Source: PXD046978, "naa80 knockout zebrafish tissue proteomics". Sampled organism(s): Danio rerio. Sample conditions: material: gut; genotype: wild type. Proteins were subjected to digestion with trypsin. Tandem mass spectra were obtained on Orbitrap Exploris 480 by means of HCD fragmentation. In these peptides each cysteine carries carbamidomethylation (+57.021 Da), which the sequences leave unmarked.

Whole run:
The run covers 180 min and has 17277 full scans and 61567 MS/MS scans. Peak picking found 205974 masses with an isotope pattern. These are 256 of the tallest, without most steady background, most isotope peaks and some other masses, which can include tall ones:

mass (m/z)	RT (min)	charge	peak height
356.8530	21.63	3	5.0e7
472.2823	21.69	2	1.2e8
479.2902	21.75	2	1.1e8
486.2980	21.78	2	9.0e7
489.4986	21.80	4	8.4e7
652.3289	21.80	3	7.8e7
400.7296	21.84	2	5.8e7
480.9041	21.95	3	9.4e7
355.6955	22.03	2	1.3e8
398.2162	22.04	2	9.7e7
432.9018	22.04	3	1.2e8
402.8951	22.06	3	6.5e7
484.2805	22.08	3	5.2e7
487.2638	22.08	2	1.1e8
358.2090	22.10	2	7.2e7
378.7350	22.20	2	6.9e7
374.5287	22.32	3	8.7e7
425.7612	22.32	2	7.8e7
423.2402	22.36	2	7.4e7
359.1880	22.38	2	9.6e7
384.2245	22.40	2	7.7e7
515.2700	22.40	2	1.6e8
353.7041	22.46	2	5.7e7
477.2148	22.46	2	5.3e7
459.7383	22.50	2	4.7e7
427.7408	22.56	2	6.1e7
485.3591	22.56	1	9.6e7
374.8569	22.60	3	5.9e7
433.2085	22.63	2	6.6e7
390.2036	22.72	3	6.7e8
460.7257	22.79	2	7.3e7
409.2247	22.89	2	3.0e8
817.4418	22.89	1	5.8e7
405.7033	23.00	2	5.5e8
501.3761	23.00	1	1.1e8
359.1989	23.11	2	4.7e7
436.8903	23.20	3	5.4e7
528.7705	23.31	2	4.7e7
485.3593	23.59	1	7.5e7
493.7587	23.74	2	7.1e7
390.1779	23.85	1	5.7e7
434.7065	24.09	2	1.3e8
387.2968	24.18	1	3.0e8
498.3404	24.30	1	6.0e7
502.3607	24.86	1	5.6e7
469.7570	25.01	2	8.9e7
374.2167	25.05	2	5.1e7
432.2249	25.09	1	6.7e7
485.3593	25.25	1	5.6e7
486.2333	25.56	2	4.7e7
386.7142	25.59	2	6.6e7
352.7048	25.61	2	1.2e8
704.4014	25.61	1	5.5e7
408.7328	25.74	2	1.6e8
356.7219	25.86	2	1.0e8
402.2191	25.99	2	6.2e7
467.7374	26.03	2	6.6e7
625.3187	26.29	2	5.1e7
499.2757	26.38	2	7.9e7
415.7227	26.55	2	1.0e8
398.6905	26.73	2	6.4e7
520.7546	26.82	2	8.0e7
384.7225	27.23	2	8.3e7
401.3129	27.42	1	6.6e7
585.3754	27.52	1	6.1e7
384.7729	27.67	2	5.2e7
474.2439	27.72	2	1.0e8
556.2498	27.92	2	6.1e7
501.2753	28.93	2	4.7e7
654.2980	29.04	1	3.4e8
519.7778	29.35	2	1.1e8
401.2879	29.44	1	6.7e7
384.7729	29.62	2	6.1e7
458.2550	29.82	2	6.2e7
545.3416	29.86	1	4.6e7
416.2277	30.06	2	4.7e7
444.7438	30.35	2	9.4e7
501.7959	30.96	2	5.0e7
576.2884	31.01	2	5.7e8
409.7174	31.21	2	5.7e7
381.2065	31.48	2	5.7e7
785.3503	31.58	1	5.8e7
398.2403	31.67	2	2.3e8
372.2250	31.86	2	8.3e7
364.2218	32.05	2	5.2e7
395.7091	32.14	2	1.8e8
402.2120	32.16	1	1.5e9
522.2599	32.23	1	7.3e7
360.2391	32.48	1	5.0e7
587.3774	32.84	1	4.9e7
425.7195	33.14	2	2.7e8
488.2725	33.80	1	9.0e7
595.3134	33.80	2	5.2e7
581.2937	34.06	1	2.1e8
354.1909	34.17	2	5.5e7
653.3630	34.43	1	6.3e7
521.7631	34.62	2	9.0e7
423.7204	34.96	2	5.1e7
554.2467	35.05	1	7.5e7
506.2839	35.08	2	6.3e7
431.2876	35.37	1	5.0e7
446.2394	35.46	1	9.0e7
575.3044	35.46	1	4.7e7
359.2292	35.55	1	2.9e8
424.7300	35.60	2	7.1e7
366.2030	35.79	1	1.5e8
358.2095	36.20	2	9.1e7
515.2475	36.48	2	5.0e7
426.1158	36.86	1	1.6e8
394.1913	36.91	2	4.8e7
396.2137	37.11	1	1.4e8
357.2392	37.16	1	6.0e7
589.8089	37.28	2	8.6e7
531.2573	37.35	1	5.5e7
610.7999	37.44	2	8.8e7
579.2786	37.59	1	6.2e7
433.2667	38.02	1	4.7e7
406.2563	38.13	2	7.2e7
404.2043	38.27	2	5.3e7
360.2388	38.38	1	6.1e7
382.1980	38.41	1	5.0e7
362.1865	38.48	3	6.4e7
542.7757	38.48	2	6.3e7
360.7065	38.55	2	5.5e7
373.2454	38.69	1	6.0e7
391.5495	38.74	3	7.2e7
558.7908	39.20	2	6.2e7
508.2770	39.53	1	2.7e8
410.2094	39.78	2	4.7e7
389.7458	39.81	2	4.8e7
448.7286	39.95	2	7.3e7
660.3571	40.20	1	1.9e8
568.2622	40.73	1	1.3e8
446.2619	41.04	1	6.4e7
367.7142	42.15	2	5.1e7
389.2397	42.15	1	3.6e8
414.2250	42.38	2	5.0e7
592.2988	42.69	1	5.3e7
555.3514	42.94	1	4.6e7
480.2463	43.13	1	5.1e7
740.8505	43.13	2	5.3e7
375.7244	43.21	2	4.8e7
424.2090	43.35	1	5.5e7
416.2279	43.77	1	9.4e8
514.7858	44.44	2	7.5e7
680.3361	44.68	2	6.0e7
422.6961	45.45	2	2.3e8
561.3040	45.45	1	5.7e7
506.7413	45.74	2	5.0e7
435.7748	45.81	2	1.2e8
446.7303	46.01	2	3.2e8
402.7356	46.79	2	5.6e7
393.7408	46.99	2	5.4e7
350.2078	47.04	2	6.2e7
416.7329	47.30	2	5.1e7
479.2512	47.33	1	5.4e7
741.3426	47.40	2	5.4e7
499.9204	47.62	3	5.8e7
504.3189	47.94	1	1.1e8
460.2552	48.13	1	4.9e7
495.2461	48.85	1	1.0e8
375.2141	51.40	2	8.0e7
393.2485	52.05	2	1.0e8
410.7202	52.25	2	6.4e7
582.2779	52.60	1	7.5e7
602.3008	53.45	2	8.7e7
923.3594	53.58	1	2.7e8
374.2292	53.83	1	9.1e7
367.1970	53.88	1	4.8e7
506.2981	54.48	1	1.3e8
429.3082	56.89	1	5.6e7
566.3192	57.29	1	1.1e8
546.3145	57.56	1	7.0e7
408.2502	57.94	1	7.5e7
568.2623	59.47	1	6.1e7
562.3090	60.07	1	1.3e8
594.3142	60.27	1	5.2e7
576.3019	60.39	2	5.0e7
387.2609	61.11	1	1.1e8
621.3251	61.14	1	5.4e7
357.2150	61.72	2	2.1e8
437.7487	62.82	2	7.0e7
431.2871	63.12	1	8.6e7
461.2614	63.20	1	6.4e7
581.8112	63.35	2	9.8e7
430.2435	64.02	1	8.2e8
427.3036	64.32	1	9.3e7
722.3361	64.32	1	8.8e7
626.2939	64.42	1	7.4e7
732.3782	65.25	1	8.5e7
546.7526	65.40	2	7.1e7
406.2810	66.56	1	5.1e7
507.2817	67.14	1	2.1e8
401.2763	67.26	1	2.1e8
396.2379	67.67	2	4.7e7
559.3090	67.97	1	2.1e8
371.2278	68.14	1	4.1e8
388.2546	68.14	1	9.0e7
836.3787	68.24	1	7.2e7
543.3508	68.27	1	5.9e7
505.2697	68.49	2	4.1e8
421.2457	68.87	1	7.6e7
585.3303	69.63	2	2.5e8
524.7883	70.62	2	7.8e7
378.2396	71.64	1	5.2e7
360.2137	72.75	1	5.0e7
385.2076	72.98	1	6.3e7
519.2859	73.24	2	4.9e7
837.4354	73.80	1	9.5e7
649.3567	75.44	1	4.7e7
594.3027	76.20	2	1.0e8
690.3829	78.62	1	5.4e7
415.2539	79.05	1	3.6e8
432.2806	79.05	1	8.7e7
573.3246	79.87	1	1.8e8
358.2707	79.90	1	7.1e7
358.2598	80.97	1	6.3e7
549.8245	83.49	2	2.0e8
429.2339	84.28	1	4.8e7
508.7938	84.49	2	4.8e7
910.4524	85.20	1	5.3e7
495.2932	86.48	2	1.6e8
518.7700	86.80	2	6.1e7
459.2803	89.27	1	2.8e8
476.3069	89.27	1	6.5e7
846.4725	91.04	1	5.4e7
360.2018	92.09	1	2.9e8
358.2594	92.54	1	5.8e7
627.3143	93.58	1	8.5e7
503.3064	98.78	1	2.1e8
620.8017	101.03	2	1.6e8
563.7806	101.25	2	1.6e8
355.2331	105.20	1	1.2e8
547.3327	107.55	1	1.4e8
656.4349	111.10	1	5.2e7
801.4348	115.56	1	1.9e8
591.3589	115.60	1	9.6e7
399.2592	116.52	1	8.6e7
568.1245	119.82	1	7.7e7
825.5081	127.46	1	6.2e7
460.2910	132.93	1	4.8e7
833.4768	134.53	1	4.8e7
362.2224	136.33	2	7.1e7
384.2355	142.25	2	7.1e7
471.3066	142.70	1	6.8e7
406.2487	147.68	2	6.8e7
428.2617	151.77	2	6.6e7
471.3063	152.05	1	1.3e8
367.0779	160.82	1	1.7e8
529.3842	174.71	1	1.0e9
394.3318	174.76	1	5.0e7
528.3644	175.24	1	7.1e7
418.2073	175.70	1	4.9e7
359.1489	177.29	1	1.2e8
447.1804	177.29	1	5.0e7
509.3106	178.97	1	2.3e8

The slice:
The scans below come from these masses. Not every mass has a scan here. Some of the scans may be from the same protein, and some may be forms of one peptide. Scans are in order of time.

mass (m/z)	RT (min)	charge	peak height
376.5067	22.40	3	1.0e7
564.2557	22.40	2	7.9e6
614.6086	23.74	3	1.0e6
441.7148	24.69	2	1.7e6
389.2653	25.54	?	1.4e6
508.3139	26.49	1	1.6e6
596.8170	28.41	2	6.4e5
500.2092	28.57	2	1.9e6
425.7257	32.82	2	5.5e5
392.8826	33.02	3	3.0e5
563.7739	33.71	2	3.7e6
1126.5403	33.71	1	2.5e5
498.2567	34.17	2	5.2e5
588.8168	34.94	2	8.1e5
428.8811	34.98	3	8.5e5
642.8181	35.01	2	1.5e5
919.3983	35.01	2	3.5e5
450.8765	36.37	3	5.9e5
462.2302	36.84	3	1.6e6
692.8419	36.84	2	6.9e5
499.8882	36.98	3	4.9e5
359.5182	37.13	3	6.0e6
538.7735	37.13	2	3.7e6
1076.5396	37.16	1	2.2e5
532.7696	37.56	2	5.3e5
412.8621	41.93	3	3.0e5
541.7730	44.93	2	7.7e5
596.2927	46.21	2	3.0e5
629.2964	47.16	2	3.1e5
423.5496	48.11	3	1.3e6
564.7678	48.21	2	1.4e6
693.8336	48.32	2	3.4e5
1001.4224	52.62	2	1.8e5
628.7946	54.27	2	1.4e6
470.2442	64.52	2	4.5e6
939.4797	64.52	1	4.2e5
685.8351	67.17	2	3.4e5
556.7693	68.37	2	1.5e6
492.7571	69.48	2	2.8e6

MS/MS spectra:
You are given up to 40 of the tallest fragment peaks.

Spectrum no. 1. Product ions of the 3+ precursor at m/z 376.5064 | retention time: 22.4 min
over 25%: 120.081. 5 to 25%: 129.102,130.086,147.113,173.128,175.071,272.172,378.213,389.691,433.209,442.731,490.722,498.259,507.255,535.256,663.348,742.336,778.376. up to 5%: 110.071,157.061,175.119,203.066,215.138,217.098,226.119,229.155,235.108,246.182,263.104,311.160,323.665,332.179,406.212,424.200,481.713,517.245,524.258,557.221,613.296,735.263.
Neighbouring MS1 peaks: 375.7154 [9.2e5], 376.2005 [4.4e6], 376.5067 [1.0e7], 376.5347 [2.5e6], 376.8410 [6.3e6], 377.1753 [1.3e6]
ID: FDSDKECVK
Confidence: 99%
Other contenders: none
From: Uncharacterized protein LOC322379 precursor (tfpil, E7FAB1)
Fragment ions:
147.113	y1
246.182	y2
406.212	y3
535.256	y4
663.348	y5
332.179	y5^2+
778.376	y6
389.691	y6^2+
433.209	y7^2+
490.722	y8^2+
263.104	b2
129.102	y1-H2O
130.086	y1-NH3
229.155	y2-NH3
517.245	y4-H2O
323.665	y5-NH3^2+
424.200	y7-H2O^2+
481.713	y8-H2O^2+
235.108	a2
175.071	int DS-CO
203.066	int DS
120.081	imm. F

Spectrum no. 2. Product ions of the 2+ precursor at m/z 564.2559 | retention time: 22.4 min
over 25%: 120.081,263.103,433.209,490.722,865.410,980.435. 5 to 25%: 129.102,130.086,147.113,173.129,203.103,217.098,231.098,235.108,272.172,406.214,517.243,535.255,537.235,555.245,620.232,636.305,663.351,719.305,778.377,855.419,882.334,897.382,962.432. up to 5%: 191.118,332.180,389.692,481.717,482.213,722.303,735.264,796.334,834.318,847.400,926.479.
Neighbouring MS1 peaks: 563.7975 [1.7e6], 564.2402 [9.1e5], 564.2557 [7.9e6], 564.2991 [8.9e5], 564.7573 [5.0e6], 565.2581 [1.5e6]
The same neutral mass as scan 1, in a different charge state and at about the same time. The peaks in common include scan 1's y3, y4, y5, y5^2+, y6, y6^2+, y7^2+ and y8^2+.
ID: FDSDKECVK
Confidence: 99%
Other contenders: none
From: Uncharacterized protein LOC322379 precursor (tfpil, E7FAB1)
Fragment ions:
147.113	y1
406.214	y3
535.255	y4
663.351	y5
332.180	y5^2+
778.377	y6
389.692	y6^2+
865.410	y7
433.209	y7^2+
980.435	y8
490.722	y8^2+
263.103	b2
722.303	b6
882.334	b7
129.102	y1-H2O
130.086	y1-NH3
517.243	y4-H2O
847.400	y7-H2O
962.432	y8-H2O
481.717	y8-H2O^2+
482.213	y8-NH3^2+
235.108	a2
120.081	imm. F

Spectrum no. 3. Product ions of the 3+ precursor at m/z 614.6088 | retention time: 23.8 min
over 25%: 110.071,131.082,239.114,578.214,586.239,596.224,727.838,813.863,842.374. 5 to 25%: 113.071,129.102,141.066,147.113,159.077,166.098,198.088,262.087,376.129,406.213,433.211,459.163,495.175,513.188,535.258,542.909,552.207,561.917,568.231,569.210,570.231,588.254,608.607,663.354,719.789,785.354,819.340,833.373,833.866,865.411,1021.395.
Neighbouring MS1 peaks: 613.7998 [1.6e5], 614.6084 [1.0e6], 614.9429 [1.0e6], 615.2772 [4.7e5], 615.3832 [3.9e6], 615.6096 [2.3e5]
Compared with scan 1, the neutral mass is about 714.31 Da heavier. Shared peaks include scan 1's y1, y3, y4, y5 and y7^2+.
ID: GTGGN(deam)GNRFDSDKECVK
Confidence: 98%
Other contenders: none
From: Uncharacterized protein LOC322379 precursor (tfpil, E7FAB1)
Fragment ions:
147.113	y1
406.213	y3
535.258	y4
663.354	y5
865.411	y7
433.211	y7^2+
727.838	y12^2+
785.354	y13^2+
813.863	y14^2+
542.909	y14^3+
842.374	y15^2+
561.917	y15^3+
159.077	b2
129.102	y1-H2O
833.373	y15-H2O^2+
833.866	y15-NH3^2+
141.066	b2-H2O
198.088	b3-H2O
131.082	a2
608.607	p-H2O^3+

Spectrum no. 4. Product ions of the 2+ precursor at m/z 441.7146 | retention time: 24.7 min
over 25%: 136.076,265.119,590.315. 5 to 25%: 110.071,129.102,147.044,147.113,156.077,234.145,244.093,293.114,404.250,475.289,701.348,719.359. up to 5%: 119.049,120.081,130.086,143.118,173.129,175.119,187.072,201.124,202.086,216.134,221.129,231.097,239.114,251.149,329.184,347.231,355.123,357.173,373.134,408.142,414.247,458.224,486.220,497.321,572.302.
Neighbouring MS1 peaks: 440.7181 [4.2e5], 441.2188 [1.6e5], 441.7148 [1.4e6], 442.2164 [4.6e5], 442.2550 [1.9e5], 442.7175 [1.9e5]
ID: YEDAGISK
Confidence: 99%
Other contenders: none
From: Transaldolase (taldo1, Q6P6Y0)
Fragment ions:
147.113	y1
234.145	y2
347.231	y3
404.250	y4
475.289	y5
590.315	y6
719.359	y7
293.114	b2
408.142	b3
129.102	y1-H2O
130.086	y1-NH3
216.134	y2-H2O
572.302	y6-H2O
701.348	y7-H2O
265.119	a2
173.129	int IS-CO
187.072	int DA
201.124	int IS
244.093	int DAG
329.184	int AGIS
373.134	int EDAG
136.076	imm. Y

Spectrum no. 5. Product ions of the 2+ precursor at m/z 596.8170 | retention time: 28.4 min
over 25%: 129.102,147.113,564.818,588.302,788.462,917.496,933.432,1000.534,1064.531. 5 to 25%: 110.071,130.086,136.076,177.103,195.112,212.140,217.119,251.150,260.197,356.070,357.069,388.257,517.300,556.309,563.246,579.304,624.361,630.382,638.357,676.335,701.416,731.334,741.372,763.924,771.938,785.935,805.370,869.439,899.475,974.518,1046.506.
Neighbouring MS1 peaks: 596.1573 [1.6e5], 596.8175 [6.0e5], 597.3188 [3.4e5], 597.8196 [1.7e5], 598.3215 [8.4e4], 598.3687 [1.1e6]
ID: KM(ox)ESALEQIK
Confidence: 99%
Other contenders: none
From: Transaldolase (taldo1, Q6P6Y0)
Fragment ions:
147.113	y1
260.197	y2
388.257	y3
517.300	y4
630.382	y5
701.416	y6
788.462	y7
917.496	y8
1064.531	y9
563.246	b5
676.335	b6
805.370	b7
933.432	b8
1046.506	b9
129.102	y1-H2O
130.086	y1-NH3
899.475	y8-H2O
1000.534	y9-CH4SO
212.140	b2-CH4SO
869.439	b8-CH4SO
564.818	p-CH4SO^2+
588.302	p-NH3^2+

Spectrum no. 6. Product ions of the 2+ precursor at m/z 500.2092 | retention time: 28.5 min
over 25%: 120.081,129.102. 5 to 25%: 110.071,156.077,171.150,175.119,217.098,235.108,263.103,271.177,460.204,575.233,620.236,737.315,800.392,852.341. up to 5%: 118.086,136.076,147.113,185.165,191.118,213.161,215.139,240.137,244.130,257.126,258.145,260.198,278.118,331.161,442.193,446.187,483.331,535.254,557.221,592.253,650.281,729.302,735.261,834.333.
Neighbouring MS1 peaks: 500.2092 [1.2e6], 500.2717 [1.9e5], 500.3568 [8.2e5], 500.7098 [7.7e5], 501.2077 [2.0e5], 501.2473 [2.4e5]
Against scan 2, this peptide measures about 128.09 Da lighter. The peaks in common include scan 2's b2. Shifted by that mass: scan 2's y3 to 278.118 (y2 here), y5 to 535.254 (y4 here), y6 to 650.281 (y5 here), y7 to 737.315 (y6 here), y8 to 852.341 (y7 here).
ID: FDSDKECV
Confidence: 99%
Other contenders: none
From: Uncharacterized protein LOC322379 precursor (tfpil, E7FAB1)
Fragment ions:
118.086	y1
278.118	y2
535.254	y4
650.281	y5
737.315	y6
852.341	y7
263.103	b2
834.333	y7-H2O
235.108	a2
240.137	int KE-H2O
244.130	int DK
258.145	int KE
331.161	int SDK
446.187	int DSDK
460.204	int SDKE
120.081	imm. F

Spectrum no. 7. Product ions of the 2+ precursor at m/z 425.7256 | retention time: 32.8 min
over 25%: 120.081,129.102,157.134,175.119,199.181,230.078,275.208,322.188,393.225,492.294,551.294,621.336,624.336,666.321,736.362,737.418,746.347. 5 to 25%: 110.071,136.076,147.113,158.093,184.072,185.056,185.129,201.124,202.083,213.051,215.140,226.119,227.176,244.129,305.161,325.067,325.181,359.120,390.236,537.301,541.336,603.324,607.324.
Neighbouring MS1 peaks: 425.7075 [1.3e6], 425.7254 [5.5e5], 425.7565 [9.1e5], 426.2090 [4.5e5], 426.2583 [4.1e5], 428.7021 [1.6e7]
ID: ALDYVNR
Confidence: 85%
Other contenders: none
From: Glutathione S-transferase LANCL1 (lancl1, Q90ZL2)
Fragment ions:
175.119	y1
551.294	y4
666.321	y5
185.129	b2
158.093	y1-NH3
157.134	a2
136.076	imm. Y

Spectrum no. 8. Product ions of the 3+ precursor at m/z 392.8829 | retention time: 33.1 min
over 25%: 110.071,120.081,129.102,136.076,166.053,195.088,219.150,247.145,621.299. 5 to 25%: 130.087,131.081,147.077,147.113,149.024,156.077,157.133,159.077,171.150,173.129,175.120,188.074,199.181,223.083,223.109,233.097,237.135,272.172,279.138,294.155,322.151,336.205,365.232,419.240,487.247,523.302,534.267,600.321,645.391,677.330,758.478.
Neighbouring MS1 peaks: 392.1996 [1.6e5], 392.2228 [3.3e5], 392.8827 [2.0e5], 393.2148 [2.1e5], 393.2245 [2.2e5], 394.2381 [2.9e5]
ID: MESALEQIKK
Confidence: 90%
Other contenders: none
From: Transaldolase (taldo1, Q6P6Y0)
Fragment ions:
147.113	y1
645.391	y5
758.478	y6
523.302	y9^2+
129.102	y1-H2O
130.087	y1-NH3
233.097	a2

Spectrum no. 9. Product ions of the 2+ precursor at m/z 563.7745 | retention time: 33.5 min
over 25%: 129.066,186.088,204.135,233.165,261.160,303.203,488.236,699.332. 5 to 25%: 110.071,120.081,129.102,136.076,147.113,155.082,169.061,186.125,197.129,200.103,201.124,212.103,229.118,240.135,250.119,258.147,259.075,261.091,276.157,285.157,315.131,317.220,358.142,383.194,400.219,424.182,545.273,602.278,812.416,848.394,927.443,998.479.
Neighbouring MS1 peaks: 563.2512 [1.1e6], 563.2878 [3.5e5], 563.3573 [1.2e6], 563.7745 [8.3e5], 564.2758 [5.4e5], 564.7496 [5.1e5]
ID: GAADLPNPDEK
Confidence: 99%
Other contenders: none
From: Uncharacterized protein LOC322379 precursor (tfpil, E7FAB1)
Fragment ions:
147.113	y1
276.157	y2
488.236	y4
602.278	y5
699.332	y6
812.416	y7
927.443	y8
998.479	y9
129.066	b2
200.103	b3
315.131	b4
129.102	y1-H2O
258.147	y2-H2O
424.182	int PNPD

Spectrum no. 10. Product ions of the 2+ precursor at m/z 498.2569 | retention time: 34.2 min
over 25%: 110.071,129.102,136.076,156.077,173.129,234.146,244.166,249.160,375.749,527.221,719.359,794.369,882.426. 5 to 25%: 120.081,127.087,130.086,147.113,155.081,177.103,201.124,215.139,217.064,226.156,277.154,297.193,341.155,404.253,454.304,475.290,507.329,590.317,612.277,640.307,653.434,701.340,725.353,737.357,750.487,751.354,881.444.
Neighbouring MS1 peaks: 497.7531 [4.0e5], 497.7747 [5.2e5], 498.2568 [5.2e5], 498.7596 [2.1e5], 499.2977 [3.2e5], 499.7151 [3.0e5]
Against scan 4, this peptide measures about 113.08 Da heavier. Recurring here: that scan's y1, y2, y4, y5, y6 and y7.
ID: LYEDAGISK
Confidence: 99%
Other contenders: none
From: Transaldolase (taldo1, Q6P6Y0)
Fragment ions:
147.113	y1
234.146	y2
404.253	y4
475.290	y5
590.317	y6
719.359	y7
882.426	y8
277.154	b2
129.102	y1-H2O
130.086	y1-NH3
701.340	y7-H2O
249.160	a2
136.076	imm. Y

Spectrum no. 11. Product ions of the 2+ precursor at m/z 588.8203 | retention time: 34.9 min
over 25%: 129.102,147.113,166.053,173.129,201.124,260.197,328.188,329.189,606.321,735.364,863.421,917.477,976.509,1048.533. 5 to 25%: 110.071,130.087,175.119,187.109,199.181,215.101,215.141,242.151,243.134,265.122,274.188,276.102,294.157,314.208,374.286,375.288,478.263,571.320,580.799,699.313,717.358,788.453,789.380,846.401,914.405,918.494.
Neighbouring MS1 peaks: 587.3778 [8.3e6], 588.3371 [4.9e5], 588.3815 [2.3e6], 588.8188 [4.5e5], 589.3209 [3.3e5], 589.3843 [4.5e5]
Relative to scan 5, this peptide measures about 15.99 Da lighter. Recurring here: scan 5's y1, y2 and y7. Moved by the same mass: scan 5's b7 to 789.380, y9 to 1048.533.
ID: KMESALEQIK
Confidence: 99%
Other contenders: none
From: Transaldolase (taldo1, Q6P6Y0)
Fragment ions:
147.113	y1
260.197	y2
788.453	y7
1048.533	y9
789.380	b7
129.102	y1-H2O
130.087	y1-NH3
265.122	b5-H2O^2+

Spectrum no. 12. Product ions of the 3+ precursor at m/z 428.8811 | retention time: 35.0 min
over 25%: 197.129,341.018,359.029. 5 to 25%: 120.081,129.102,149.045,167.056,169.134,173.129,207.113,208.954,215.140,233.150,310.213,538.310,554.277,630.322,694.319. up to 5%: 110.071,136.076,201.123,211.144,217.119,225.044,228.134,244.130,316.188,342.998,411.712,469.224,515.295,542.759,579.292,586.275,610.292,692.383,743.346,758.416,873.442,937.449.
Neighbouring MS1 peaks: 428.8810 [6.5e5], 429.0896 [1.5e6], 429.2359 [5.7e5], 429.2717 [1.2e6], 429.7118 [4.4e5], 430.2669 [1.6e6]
ID: LSFDKDAM(ox)VSR
Confidence: 90%
Other contenders: none
From: Transaldolase (taldo1, Q6P6Y0)
Fragment ions:
579.292	y5
694.319	y6
411.712	y7^2+
937.449	y8
469.224	y8^2+
542.759	y9^2+
586.275	y10^2+
201.123	b2
515.295	y5-CH4SO
630.322	y6-CH4SO
758.416	y7-CH4SO
873.442	y8-CH4SO
554.277	y10-CH4SO^2+
173.129	a2
120.081	imm. F

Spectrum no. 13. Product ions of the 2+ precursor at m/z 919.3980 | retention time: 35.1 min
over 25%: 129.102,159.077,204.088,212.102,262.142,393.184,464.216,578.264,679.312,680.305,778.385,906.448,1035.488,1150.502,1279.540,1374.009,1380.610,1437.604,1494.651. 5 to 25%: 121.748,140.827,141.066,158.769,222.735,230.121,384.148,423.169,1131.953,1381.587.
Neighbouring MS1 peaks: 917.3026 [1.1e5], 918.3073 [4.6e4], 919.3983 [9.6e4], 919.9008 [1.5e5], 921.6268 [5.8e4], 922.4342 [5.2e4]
ID: GTANGGTEDEQVTNAMDK
Confidence: 99%
Other contenders: none
From: Transaldolase (taldo1, Q6P6Y0)
Fragment ions:
262.142	y2
393.184	y3
464.216	y4
578.264	y5
679.312	y6
778.385	y7
906.448	y8
1035.488	y9
1150.502	y10
1279.540	y11
1380.610	y12
1437.604	y13
1494.651	y14
159.077	b2
129.102	y1-H2O
141.066	b2-H2O
212.102	b3-H2O
384.148	b5-NH3

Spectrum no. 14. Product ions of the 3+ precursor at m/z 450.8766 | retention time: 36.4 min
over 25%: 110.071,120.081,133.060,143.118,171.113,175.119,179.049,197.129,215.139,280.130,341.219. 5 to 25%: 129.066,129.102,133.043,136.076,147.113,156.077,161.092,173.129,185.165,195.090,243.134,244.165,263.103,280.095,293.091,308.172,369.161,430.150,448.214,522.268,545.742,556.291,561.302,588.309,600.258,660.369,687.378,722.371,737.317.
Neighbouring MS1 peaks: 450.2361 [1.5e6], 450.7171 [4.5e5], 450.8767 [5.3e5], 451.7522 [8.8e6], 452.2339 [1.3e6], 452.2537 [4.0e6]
ID: ELEEIHGIHCN
Confidence: 99%
Other contenders: none
From: Transaldolase (taldo1, Q6P6Y0)
Fragment ions:
133.060	y1
293.091	y2
430.150	y3
600.258	y5
737.317	y6
369.161	y6^2+
243.134	b2
545.742	y9-H2O^2+
215.139	a2
308.172	int IHG
110.071	imm. H
133.043	imm. C(cam)

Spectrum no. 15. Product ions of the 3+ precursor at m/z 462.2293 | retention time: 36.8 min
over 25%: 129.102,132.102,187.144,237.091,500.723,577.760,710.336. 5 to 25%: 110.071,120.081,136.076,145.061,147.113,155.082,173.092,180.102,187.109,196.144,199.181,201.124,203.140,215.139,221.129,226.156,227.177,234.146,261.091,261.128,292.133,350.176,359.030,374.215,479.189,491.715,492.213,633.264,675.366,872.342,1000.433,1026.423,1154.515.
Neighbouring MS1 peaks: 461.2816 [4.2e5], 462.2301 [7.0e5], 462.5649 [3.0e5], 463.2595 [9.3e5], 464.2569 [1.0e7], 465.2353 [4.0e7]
ID: KTYEPHEDPGVL
Confidence: 45%
Other contenders: none
From: Transaldolase (taldo1, Q6P6Y0), if the peptide is right
Fragment ions:
132.102	y1
1000.433	b8
500.723	b8^2+
1154.515	b10
577.760	b10^2+
491.715	b8-H2O^2+
492.213	b8-NH3^2+
479.189	int PHED
633.264	int PHEDPG
110.071	imm. H
136.076	imm. Y

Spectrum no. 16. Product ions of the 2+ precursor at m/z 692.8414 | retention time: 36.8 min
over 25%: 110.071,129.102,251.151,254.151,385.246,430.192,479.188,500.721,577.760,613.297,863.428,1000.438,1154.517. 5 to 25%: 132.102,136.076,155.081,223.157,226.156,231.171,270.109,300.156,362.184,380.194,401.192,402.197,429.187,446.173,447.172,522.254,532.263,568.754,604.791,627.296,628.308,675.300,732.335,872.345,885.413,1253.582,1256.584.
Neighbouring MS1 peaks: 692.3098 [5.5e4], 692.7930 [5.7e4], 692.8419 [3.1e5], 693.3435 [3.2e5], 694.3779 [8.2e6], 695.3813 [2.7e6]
ID: KTYEPHEDPGVL
Confidence: 99%
Other contenders: none
From: Transaldolase (taldo1, Q6P6Y0)
Fragment ions:
132.102	y1
231.171	y2
385.246	y4
863.428	y8
1256.584	y11
522.254	b4
885.413	b7
1000.438	b8
500.721	b8^2+
1154.517	b10
577.760	b10^2+
1253.582	b11
627.296	b11^2+
568.754	b10-H2O^2+
155.081	int PG
254.151	int PGV
270.109	int DPG
479.188	int PHED
110.071	imm. H
136.076	imm. Y

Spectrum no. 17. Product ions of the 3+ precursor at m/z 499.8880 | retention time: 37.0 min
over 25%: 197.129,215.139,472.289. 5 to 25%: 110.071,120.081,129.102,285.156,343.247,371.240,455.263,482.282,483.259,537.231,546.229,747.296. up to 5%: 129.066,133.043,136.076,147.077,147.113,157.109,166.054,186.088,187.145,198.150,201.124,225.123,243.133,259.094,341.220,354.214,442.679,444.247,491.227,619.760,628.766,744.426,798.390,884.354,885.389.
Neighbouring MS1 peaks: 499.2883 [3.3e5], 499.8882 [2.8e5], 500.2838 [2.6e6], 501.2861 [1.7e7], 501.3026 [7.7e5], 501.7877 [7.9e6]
Against scan 14, this peptide measures about 147.03 Da heavier. Recurring here: scan 14's b2. Shifted by that mass, divided by the ion's charge: that scan's y5 to 747.296 (y6 here), y6 to 884.354 (y7 here), y6^2+ to 442.679 (y7^2+ here).
ID: ELEEIHGIHCNM(ox)
Confidence: 75%
Other contenders: none
From: Transaldolase (taldo1, Q6P6Y0), if the peptide is right
Fragment ions:
166.054	y1
747.296	y6
884.354	y7
442.679	y7^2+
243.133	b2
619.760	y10-NH3^2+
225.123	b2-H2O
215.139	a2
110.071	imm. H
133.043	imm. C(cam)

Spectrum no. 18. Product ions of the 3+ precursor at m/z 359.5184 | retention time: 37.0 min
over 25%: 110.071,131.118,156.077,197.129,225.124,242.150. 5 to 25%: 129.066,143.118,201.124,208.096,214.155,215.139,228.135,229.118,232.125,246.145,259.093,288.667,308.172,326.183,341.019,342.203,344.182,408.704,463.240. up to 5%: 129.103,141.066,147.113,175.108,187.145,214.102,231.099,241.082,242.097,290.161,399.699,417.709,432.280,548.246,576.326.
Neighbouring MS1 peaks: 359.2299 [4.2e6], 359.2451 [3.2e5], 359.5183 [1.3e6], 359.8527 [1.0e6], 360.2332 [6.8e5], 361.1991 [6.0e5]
Compared with scan 14, this peptide measures about 274.07 Da lighter. Moved by the same mass, divided by the ion's charge: that scan's y3 to 156.077 (y1 here), y5 to 326.183 (y3 here), y6 to 463.240 (y4 here), y6^2+ to 232.125 (y4^2+ here).
ID: ELEEIHGIH
Confidence: 99%
Other contenders: none
From: Transaldolase (taldo1, Q6P6Y0)
Fragment ions:
156.077	y1
326.183	y3
463.240	y4
232.125	y4^2+
576.326	y5
288.667	y5^2+
417.709	y7^2+
308.172	y3-H2O
408.704	y7-H2O^2+
225.124	b2-H2O
215.139	a2
344.182	a3
110.071	imm. H

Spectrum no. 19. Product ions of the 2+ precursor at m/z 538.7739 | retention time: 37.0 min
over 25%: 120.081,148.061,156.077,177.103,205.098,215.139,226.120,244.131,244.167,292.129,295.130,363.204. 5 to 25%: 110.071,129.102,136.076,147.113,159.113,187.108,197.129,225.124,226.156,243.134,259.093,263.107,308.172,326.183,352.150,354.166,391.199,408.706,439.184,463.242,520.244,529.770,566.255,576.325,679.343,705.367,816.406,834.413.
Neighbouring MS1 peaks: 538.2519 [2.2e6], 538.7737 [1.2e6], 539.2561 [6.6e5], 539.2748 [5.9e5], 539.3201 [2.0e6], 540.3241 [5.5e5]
The same neutral mass as scan 18, in a different charge state and at about the same time. Recurring here: that scan's y1, y3, y4 and y5.
ID: ELEEIHGIH
Confidence: 99%
Other contenders: none
From: Transaldolase (taldo1, Q6P6Y0)
Fragment ions:
156.077	y1
326.183	y3
463.242	y4
576.325	y5
705.367	y6
834.413	y7
243.134	b2
308.172	y3-H2O
816.406	y7-H2O
408.706	y7-H2O^2+
225.124	b2-H2O
354.166	b3-H2O
215.139	a2
529.770	p-H2O^2+
110.071	imm. H

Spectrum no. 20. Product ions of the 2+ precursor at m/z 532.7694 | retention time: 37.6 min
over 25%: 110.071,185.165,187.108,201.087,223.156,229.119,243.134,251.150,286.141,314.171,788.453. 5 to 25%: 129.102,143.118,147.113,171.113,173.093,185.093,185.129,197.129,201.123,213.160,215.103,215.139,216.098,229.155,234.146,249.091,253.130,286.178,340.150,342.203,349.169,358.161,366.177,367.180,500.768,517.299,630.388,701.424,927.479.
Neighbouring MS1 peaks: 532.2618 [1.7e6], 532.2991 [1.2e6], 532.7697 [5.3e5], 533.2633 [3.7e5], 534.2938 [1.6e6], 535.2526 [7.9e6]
Relative to scan 5, this peptide measures about 128.10 Da lighter. Recurring here: that scan's y1, y4, y5, y6 and y7.
ID: M(ox)ESALEQIK
Confidence: 90%
Other contenders: none
From: Transaldolase (taldo1, Q6P6Y0)
Fragment ions:
147.113	y1
517.299	y4
630.388	y5
701.424	y6
788.453	y7
129.102	y1-H2O
249.091	a2
500.768	p-CH4SO^2+

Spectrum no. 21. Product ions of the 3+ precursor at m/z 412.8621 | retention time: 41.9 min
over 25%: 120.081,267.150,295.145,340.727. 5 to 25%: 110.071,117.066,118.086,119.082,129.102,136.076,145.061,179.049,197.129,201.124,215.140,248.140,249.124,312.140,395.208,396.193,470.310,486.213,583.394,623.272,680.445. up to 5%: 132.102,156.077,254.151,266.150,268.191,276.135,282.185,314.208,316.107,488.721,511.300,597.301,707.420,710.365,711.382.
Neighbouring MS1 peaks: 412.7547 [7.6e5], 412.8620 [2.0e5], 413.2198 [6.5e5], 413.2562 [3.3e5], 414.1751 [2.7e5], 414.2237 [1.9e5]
Compared with scan 14, this peptide measures about 114.04 Da lighter. Moved by the same mass, divided by the ion's charge: that scan's y2 to 179.049 (y1 here), y3 to 316.107 (y2 here), y5 to 486.213 (y4 here), y6 to 623.272 (y5 here), y6^2+ to 312.140 (y5^2+ here).
ID: ELEEIHGIHC
Confidence: 60%
Other contenders: none
From: Transaldolase (taldo1, Q6P6Y0), if the peptide is right
Fragment ions:
179.049	y1
316.107	y2
486.213	y4
623.272	y5
312.140	y5^2+
488.721	y8-H2O^2+
215.140	a2
110.071	imm. H

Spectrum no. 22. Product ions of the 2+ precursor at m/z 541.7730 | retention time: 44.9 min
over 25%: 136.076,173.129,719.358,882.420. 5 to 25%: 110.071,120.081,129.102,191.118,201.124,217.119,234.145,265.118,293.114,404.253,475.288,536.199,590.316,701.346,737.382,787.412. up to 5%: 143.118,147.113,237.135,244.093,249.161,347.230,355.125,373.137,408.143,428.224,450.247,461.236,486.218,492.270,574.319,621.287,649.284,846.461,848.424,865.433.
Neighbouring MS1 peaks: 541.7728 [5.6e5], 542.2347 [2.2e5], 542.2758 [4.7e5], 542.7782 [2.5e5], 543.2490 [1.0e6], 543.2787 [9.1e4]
Compared with scan 10, the neutral mass is about 87.03 Da heavier. Recurring here: scan 10's y1, y2, y4, y5, y6, y7 and y8.
ID: SLYEDAGISK
Confidence: 99%
Other contenders: none
From: Transaldolase (taldo1, Q6P6Y0)
Fragment ions:
147.113	y1
234.145	y2
347.230	y3
404.253	y4
475.288	y5
590.316	y6
719.358	y7
882.420	y8
201.124	b2
129.102	y1-H2O
217.119	y2-NH3
701.346	y7-H2O
173.129	a2
244.093	int DAG
265.118	int YE-CO
293.114	int YE
373.137	int EDAG
408.143	int YED
136.076	imm. Y

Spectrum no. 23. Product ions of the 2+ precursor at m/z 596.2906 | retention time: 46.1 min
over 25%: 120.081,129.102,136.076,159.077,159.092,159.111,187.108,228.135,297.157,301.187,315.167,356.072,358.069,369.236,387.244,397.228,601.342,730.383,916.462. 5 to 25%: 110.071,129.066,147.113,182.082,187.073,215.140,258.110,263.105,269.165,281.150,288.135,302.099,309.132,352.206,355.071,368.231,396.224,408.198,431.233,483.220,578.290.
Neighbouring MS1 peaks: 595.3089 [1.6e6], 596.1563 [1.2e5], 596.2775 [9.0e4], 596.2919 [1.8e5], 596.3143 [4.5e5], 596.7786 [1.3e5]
ID: SSTWEGIQAGR
Confidence: 80%
Other contenders: none
From: Transaldolase (taldo1, Q6P6Y0), if the peptide is right
Fragment ions:
431.233	y4
601.342	y6
730.383	y7
916.462	y8
258.110	b3-H2O
159.092	imm. W

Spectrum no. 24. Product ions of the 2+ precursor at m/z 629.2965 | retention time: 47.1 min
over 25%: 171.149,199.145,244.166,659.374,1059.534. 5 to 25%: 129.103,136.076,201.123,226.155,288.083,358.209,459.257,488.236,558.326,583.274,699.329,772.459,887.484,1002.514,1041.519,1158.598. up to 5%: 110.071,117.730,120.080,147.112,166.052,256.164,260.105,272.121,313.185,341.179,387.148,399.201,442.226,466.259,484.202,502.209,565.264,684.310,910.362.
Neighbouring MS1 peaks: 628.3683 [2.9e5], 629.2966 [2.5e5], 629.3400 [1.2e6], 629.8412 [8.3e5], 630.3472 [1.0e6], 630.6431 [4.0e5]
ID: MGAADLPNPDEK
Confidence: 45%
Other contenders: none
From: Uncharacterized protein LOC322379 precursor (tfpil, E7FAB1), if the peptide is right
Fragment ions:
147.112	y1
488.236	y4
699.329	y6
260.105	b3
129.103	y1-H2O

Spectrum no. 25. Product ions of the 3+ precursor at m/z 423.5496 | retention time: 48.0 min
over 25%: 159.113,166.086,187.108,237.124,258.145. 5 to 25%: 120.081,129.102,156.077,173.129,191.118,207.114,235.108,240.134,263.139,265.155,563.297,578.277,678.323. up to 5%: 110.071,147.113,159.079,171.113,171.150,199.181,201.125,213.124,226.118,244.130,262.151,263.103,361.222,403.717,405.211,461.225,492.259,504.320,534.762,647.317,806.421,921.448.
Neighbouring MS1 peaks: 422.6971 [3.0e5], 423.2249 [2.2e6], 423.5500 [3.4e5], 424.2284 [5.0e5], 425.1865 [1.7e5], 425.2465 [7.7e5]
Against scan 12, the neutral mass is about 15.99 Da lighter. Shared peaks include scan 12's b2. Shifted by that mass, divided by the ion's charge: that scan's y5 to 563.297, y6 to 678.323, y7^2+ to 403.717, y8 to 921.448, y8^2+ to 461.225.
ID: LSFDKDAMVSR
Confidence: 90%
Other contenders: none
From: Transaldolase (taldo1, Q6P6Y0)
Fragment ions:
262.151	y2
361.222	y3
492.259	y4
563.297	y5
678.323	y6
806.421	y7
403.717	y7^2+
921.448	y8
461.225	y8^2+
534.762	y9^2+
578.277	y10^2+
201.125	b2
173.129	a2
120.081	imm. F

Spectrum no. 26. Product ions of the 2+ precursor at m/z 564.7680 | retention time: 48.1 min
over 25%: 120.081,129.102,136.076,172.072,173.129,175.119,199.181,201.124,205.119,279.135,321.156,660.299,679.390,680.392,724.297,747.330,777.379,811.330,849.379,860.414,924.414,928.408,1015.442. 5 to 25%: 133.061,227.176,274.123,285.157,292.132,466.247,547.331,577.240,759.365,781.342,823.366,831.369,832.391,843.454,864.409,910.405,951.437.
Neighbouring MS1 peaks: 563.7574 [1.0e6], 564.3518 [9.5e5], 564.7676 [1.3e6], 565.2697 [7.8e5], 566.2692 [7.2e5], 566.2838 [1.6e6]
ID: LSFDKDAM(ox)VS
Confidence: 99%
Other contenders: none
From: Transaldolase (taldo1, Q6P6Y0)
Fragment ions:
205.119	y2
781.342	y7
928.408	y8
1015.442	y9
201.124	b2
777.379	b7
924.414	b8
864.409	y8-CH4SO
910.405	y8-H2O
759.365	b7-H2O
860.414	b8-CH4SO
173.129	a2
120.081	imm. F

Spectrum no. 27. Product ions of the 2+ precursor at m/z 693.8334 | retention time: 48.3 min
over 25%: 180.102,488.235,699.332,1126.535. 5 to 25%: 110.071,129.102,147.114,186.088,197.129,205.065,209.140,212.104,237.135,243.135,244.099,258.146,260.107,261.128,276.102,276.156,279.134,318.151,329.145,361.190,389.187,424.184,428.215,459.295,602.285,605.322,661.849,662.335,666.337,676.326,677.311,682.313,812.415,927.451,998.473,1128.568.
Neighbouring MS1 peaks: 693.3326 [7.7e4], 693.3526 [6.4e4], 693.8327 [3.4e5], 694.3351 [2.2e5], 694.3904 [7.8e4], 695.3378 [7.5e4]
Compared with scan 9, this peptide measures about 260.12 Da heavier. The peaks in common include that scan's y1, y2, y4, y5, y6, y7, y8 and y9. Moved by the same mass: that scan's b2 to 389.187 (b4 here).
ID: LM(ox)GAADLPNPDEK
Confidence: 99%
Other contenders: none
From: Uncharacterized protein LOC322379 precursor (tfpil, E7FAB1)
Fragment ions:
147.114	y1
276.156	y2
488.235	y4
602.285	y5
699.332	y6
812.415	y7
927.451	y8
998.473	y9
1126.535	y11
261.128	b2
318.151	b3
389.187	b4
129.102	y1-H2O
258.146	y2-H2O
682.313	y6-NH3
197.129	b2-CH4SO
361.190	a4
205.065	int M(ox)G
212.104	int PN
276.102	int M(ox)GA
424.184	int PNPD

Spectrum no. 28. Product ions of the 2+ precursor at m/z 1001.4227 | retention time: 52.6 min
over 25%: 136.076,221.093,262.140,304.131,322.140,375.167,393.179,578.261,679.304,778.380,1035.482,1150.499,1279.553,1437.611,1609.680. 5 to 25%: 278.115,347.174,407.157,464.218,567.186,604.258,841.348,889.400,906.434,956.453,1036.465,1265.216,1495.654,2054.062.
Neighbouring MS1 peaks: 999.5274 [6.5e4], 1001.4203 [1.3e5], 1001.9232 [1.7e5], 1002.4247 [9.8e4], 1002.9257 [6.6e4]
Relative to scan 13, this peptide measures about 164.05 Da heavier. Recurring here: scan 13's y5, y6, y7, y8, y9, y10, y11 and y13.
ID: YGTAN(deam)GGTEDEQVTNAMDK
Confidence: 90%
Other contenders: none
From: Transaldolase (taldo1, Q6P6Y0)
Fragment ions:
262.140	y2
464.218	y4
578.261	y5
679.304	y6
778.380	y7
906.434	y8
1035.482	y9
1150.499	y10
1279.553	y11
1437.611	y13
221.093	b2
322.140	b3
393.179	b4
1609.680	b16
889.400	y8-NH3
304.131	b3-H2O
375.167	b4-H2O
136.076	imm. Y

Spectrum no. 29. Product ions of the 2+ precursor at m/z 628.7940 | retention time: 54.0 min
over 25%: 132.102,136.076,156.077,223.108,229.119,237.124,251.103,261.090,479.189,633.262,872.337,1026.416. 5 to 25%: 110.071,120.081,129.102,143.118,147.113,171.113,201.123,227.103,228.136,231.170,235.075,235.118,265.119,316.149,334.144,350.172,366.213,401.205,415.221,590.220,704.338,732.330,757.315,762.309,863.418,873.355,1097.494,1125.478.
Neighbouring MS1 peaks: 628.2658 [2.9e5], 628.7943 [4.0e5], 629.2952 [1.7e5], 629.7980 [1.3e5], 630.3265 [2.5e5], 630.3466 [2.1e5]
Compared with scan 16, the neutral mass is about 128.09 Da lighter. The peaks in common include scan 16's y1, y2 and y8. Moved by the same mass: that scan's b7 to 757.315 (b6 here), b8 to 872.337 (b7 here), b10 to 1026.416 (b9 here), b11 to 1125.478 (b10 here).
ID: TYEPHEDPGVL
Confidence: 99%
Other contenders: none
From: Transaldolase (taldo1, Q6P6Y0)
Fragment ions:
132.102	y1
231.170	y2
863.418	y8
265.119	b2
757.315	b6
872.337	b7
1026.416	b9
1125.478	b10
237.124	a2
1097.494	a10
227.103	int EP
235.118	int PH
479.189	int PHED
633.262	int PHEDPG
110.071	imm. H
136.076	imm. Y

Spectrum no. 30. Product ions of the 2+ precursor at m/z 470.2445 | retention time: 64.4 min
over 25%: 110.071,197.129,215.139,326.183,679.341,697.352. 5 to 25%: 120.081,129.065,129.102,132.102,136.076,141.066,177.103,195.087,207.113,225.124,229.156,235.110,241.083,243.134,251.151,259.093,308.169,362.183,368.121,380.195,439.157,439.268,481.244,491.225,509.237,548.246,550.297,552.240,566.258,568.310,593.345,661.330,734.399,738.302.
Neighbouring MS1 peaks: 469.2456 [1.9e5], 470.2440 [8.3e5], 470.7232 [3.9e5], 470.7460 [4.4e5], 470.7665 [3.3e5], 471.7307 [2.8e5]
Compared with scan 19, this peptide measures about 137.06 Da lighter. The peaks in common include scan 19's b2. Shifted by that mass: that scan's y4 to 326.183 (y3 here), y5 to 439.268 (y4 here), y6 to 568.310 (y5 here), y7 to 697.352 (y6 here).
ID: ELEEIHGI
Confidence: 99%
Other contenders: none
From: Transaldolase (taldo1, Q6P6Y0)
Fragment ions:
132.102	y1
326.183	y3
439.268	y4
568.310	y5
697.352	y6
243.134	b2
550.297	y5-H2O
679.341	y6-H2O
225.124	b2-H2O
215.139	a2
195.087	int HG
241.083	int EE-H2O
251.151	int IH
259.093	int EE
362.183	int EIH-H2O
380.195	int EIH
509.237	int EEIH
110.071	imm. H

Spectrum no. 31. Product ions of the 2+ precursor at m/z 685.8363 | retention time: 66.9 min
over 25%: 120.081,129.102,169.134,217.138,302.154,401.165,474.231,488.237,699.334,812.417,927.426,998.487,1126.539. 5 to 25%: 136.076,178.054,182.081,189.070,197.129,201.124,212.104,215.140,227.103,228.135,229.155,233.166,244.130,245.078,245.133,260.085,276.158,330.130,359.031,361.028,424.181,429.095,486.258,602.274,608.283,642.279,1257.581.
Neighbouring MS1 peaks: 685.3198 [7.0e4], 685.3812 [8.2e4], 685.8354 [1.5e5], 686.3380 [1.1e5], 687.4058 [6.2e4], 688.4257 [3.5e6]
Compared with scan 27, this peptide measures about 15.99 Da lighter. Shared peaks include that scan's y2, y4, y5, y6, y7, y9 and y11. Shifted by that mass: that scan's b2 to 245.133, b3 to 302.154.
ID: LMGAADLPNPDEK
Confidence: 99%
Other contenders: none
From: Uncharacterized protein LOC322379 precursor (tfpil, E7FAB1)
Fragment ions:
276.158	y2
488.237	y4
602.274	y5
699.334	y6
812.417	y7
998.487	y9
1126.539	y11
1257.581	y12
245.133	b2
302.154	b3
129.102	y1-H2O
217.138	a2
189.070	int MG
212.104	int PN
245.078	int DE
424.181	int PNPD

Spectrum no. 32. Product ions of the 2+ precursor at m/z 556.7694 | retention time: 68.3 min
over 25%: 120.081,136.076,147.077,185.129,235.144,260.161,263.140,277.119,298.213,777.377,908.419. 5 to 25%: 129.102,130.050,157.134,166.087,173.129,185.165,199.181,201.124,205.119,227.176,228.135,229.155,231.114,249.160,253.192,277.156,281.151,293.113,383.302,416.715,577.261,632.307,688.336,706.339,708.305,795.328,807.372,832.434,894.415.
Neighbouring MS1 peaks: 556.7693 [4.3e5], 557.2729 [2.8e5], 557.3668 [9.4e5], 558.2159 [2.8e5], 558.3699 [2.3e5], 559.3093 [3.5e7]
Against scan 26, this peptide measures about 16.00 Da lighter. Recurring here: scan 26's b2, b7 and y2. Shifted by that mass: scan 26's b8 to 908.419.
ID: LSFDKDAMVS
Confidence: 65%
Other contenders: none
From: Transaldolase (taldo1, Q6P6Y0), if the peptide is right
Fragment ions:
205.119	y2
201.124	b2
706.339	b6
777.377	b7
908.419	b8
632.307	y6-H2O
688.336	b6-H2O
173.129	a2
120.081	imm. F

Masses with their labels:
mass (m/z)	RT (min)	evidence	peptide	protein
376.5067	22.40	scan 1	FDSDKECVK	tfpil
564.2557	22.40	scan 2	FDSDKECVK	tfpil
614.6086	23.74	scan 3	GTGGN(deam)GNRFDSDKECVK	tfpil
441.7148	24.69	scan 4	YEDAGISK	taldo1
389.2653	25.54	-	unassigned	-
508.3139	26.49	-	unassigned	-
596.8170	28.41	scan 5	KM(ox)ESALEQIK	taldo1
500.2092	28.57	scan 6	FDSDKECV	tfpil
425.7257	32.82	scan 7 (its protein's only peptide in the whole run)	ALDYVNR	lancl1 (rests on one peptide)
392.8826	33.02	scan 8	MESALEQIKK	taldo1
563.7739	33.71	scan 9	GAADLPNPDEK	tfpil
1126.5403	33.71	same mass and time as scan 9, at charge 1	GAADLPNPDEK	tfpil
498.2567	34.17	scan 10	LYEDAGISK	taldo1
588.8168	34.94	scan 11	KMESALEQIK	taldo1
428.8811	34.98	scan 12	LSFDKDAM(ox)VSR	taldo1
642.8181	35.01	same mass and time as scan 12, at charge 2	LSFDKDAM(ox)VSR	taldo1
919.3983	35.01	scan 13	GTANGGTEDEQVTNAMDK	taldo1
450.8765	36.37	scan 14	ELEEIHGIHCN	taldo1
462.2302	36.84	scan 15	KTYEPHEDPGVL (only a guess)	taldo1, if the peptide is right
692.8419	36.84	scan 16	KTYEPHEDPGVL	taldo1
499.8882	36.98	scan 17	ELEEIHGIHCNM(ox) (uncertain)	taldo1, if the peptide is right
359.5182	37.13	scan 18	ELEEIHGIH	taldo1
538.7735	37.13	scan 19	ELEEIHGIH	taldo1
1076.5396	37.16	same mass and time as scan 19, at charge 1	ELEEIHGIH	taldo1
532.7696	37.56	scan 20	M(ox)ESALEQIK	taldo1
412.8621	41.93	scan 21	ELEEIHGIHC (uncertain)	taldo1, if the peptide is right
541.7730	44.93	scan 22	SLYEDAGISK	taldo1
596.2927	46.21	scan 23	SSTWEGIQAGR (uncertain)	taldo1, if the peptide is right
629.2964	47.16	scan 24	MGAADLPNPDEK (only a guess)	tfpil, if the peptide is right
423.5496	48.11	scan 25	LSFDKDAMVSR	taldo1
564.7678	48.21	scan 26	LSFDKDAM(ox)VS	taldo1
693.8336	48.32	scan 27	LM(ox)GAADLPNPDEK	tfpil
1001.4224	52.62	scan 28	YGTAN(deam)GGTEDEQVTNAMDK	taldo1
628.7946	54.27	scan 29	TYEPHEDPGVL	taldo1
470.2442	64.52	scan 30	ELEEIHGI	taldo1
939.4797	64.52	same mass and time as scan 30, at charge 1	ELEEIHGI	taldo1
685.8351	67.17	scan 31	LMGAADLPNPDEK	tfpil
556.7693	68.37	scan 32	LSFDKDAMVS (uncertain)	taldo1, if the peptide is right
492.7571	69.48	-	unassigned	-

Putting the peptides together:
- Scans 1, 2, 3, 6, 9, 27 and 31: 5 peptides of Uncharacterized protein LOC322379 precursor (tfpil, E7FAB1). These scans cover residues 59-75 and 150-162 of its 211 residues. Scan 24 may belong here too.
- Scans 4, 5, 8, 10, 11, 12, 13, 14, 16, 18, 19, 20, 22, 25, 26, 28, 29 and 30: 15 peptides of Transaldolase (taldo1, Q6P6Y0). These scans cover residues 10-20, 68-86, 111-121, 127-136, 155-165 and 204-215 of its 337 residues. Scans 15, 17, 21, 23 and 32 may belong here too.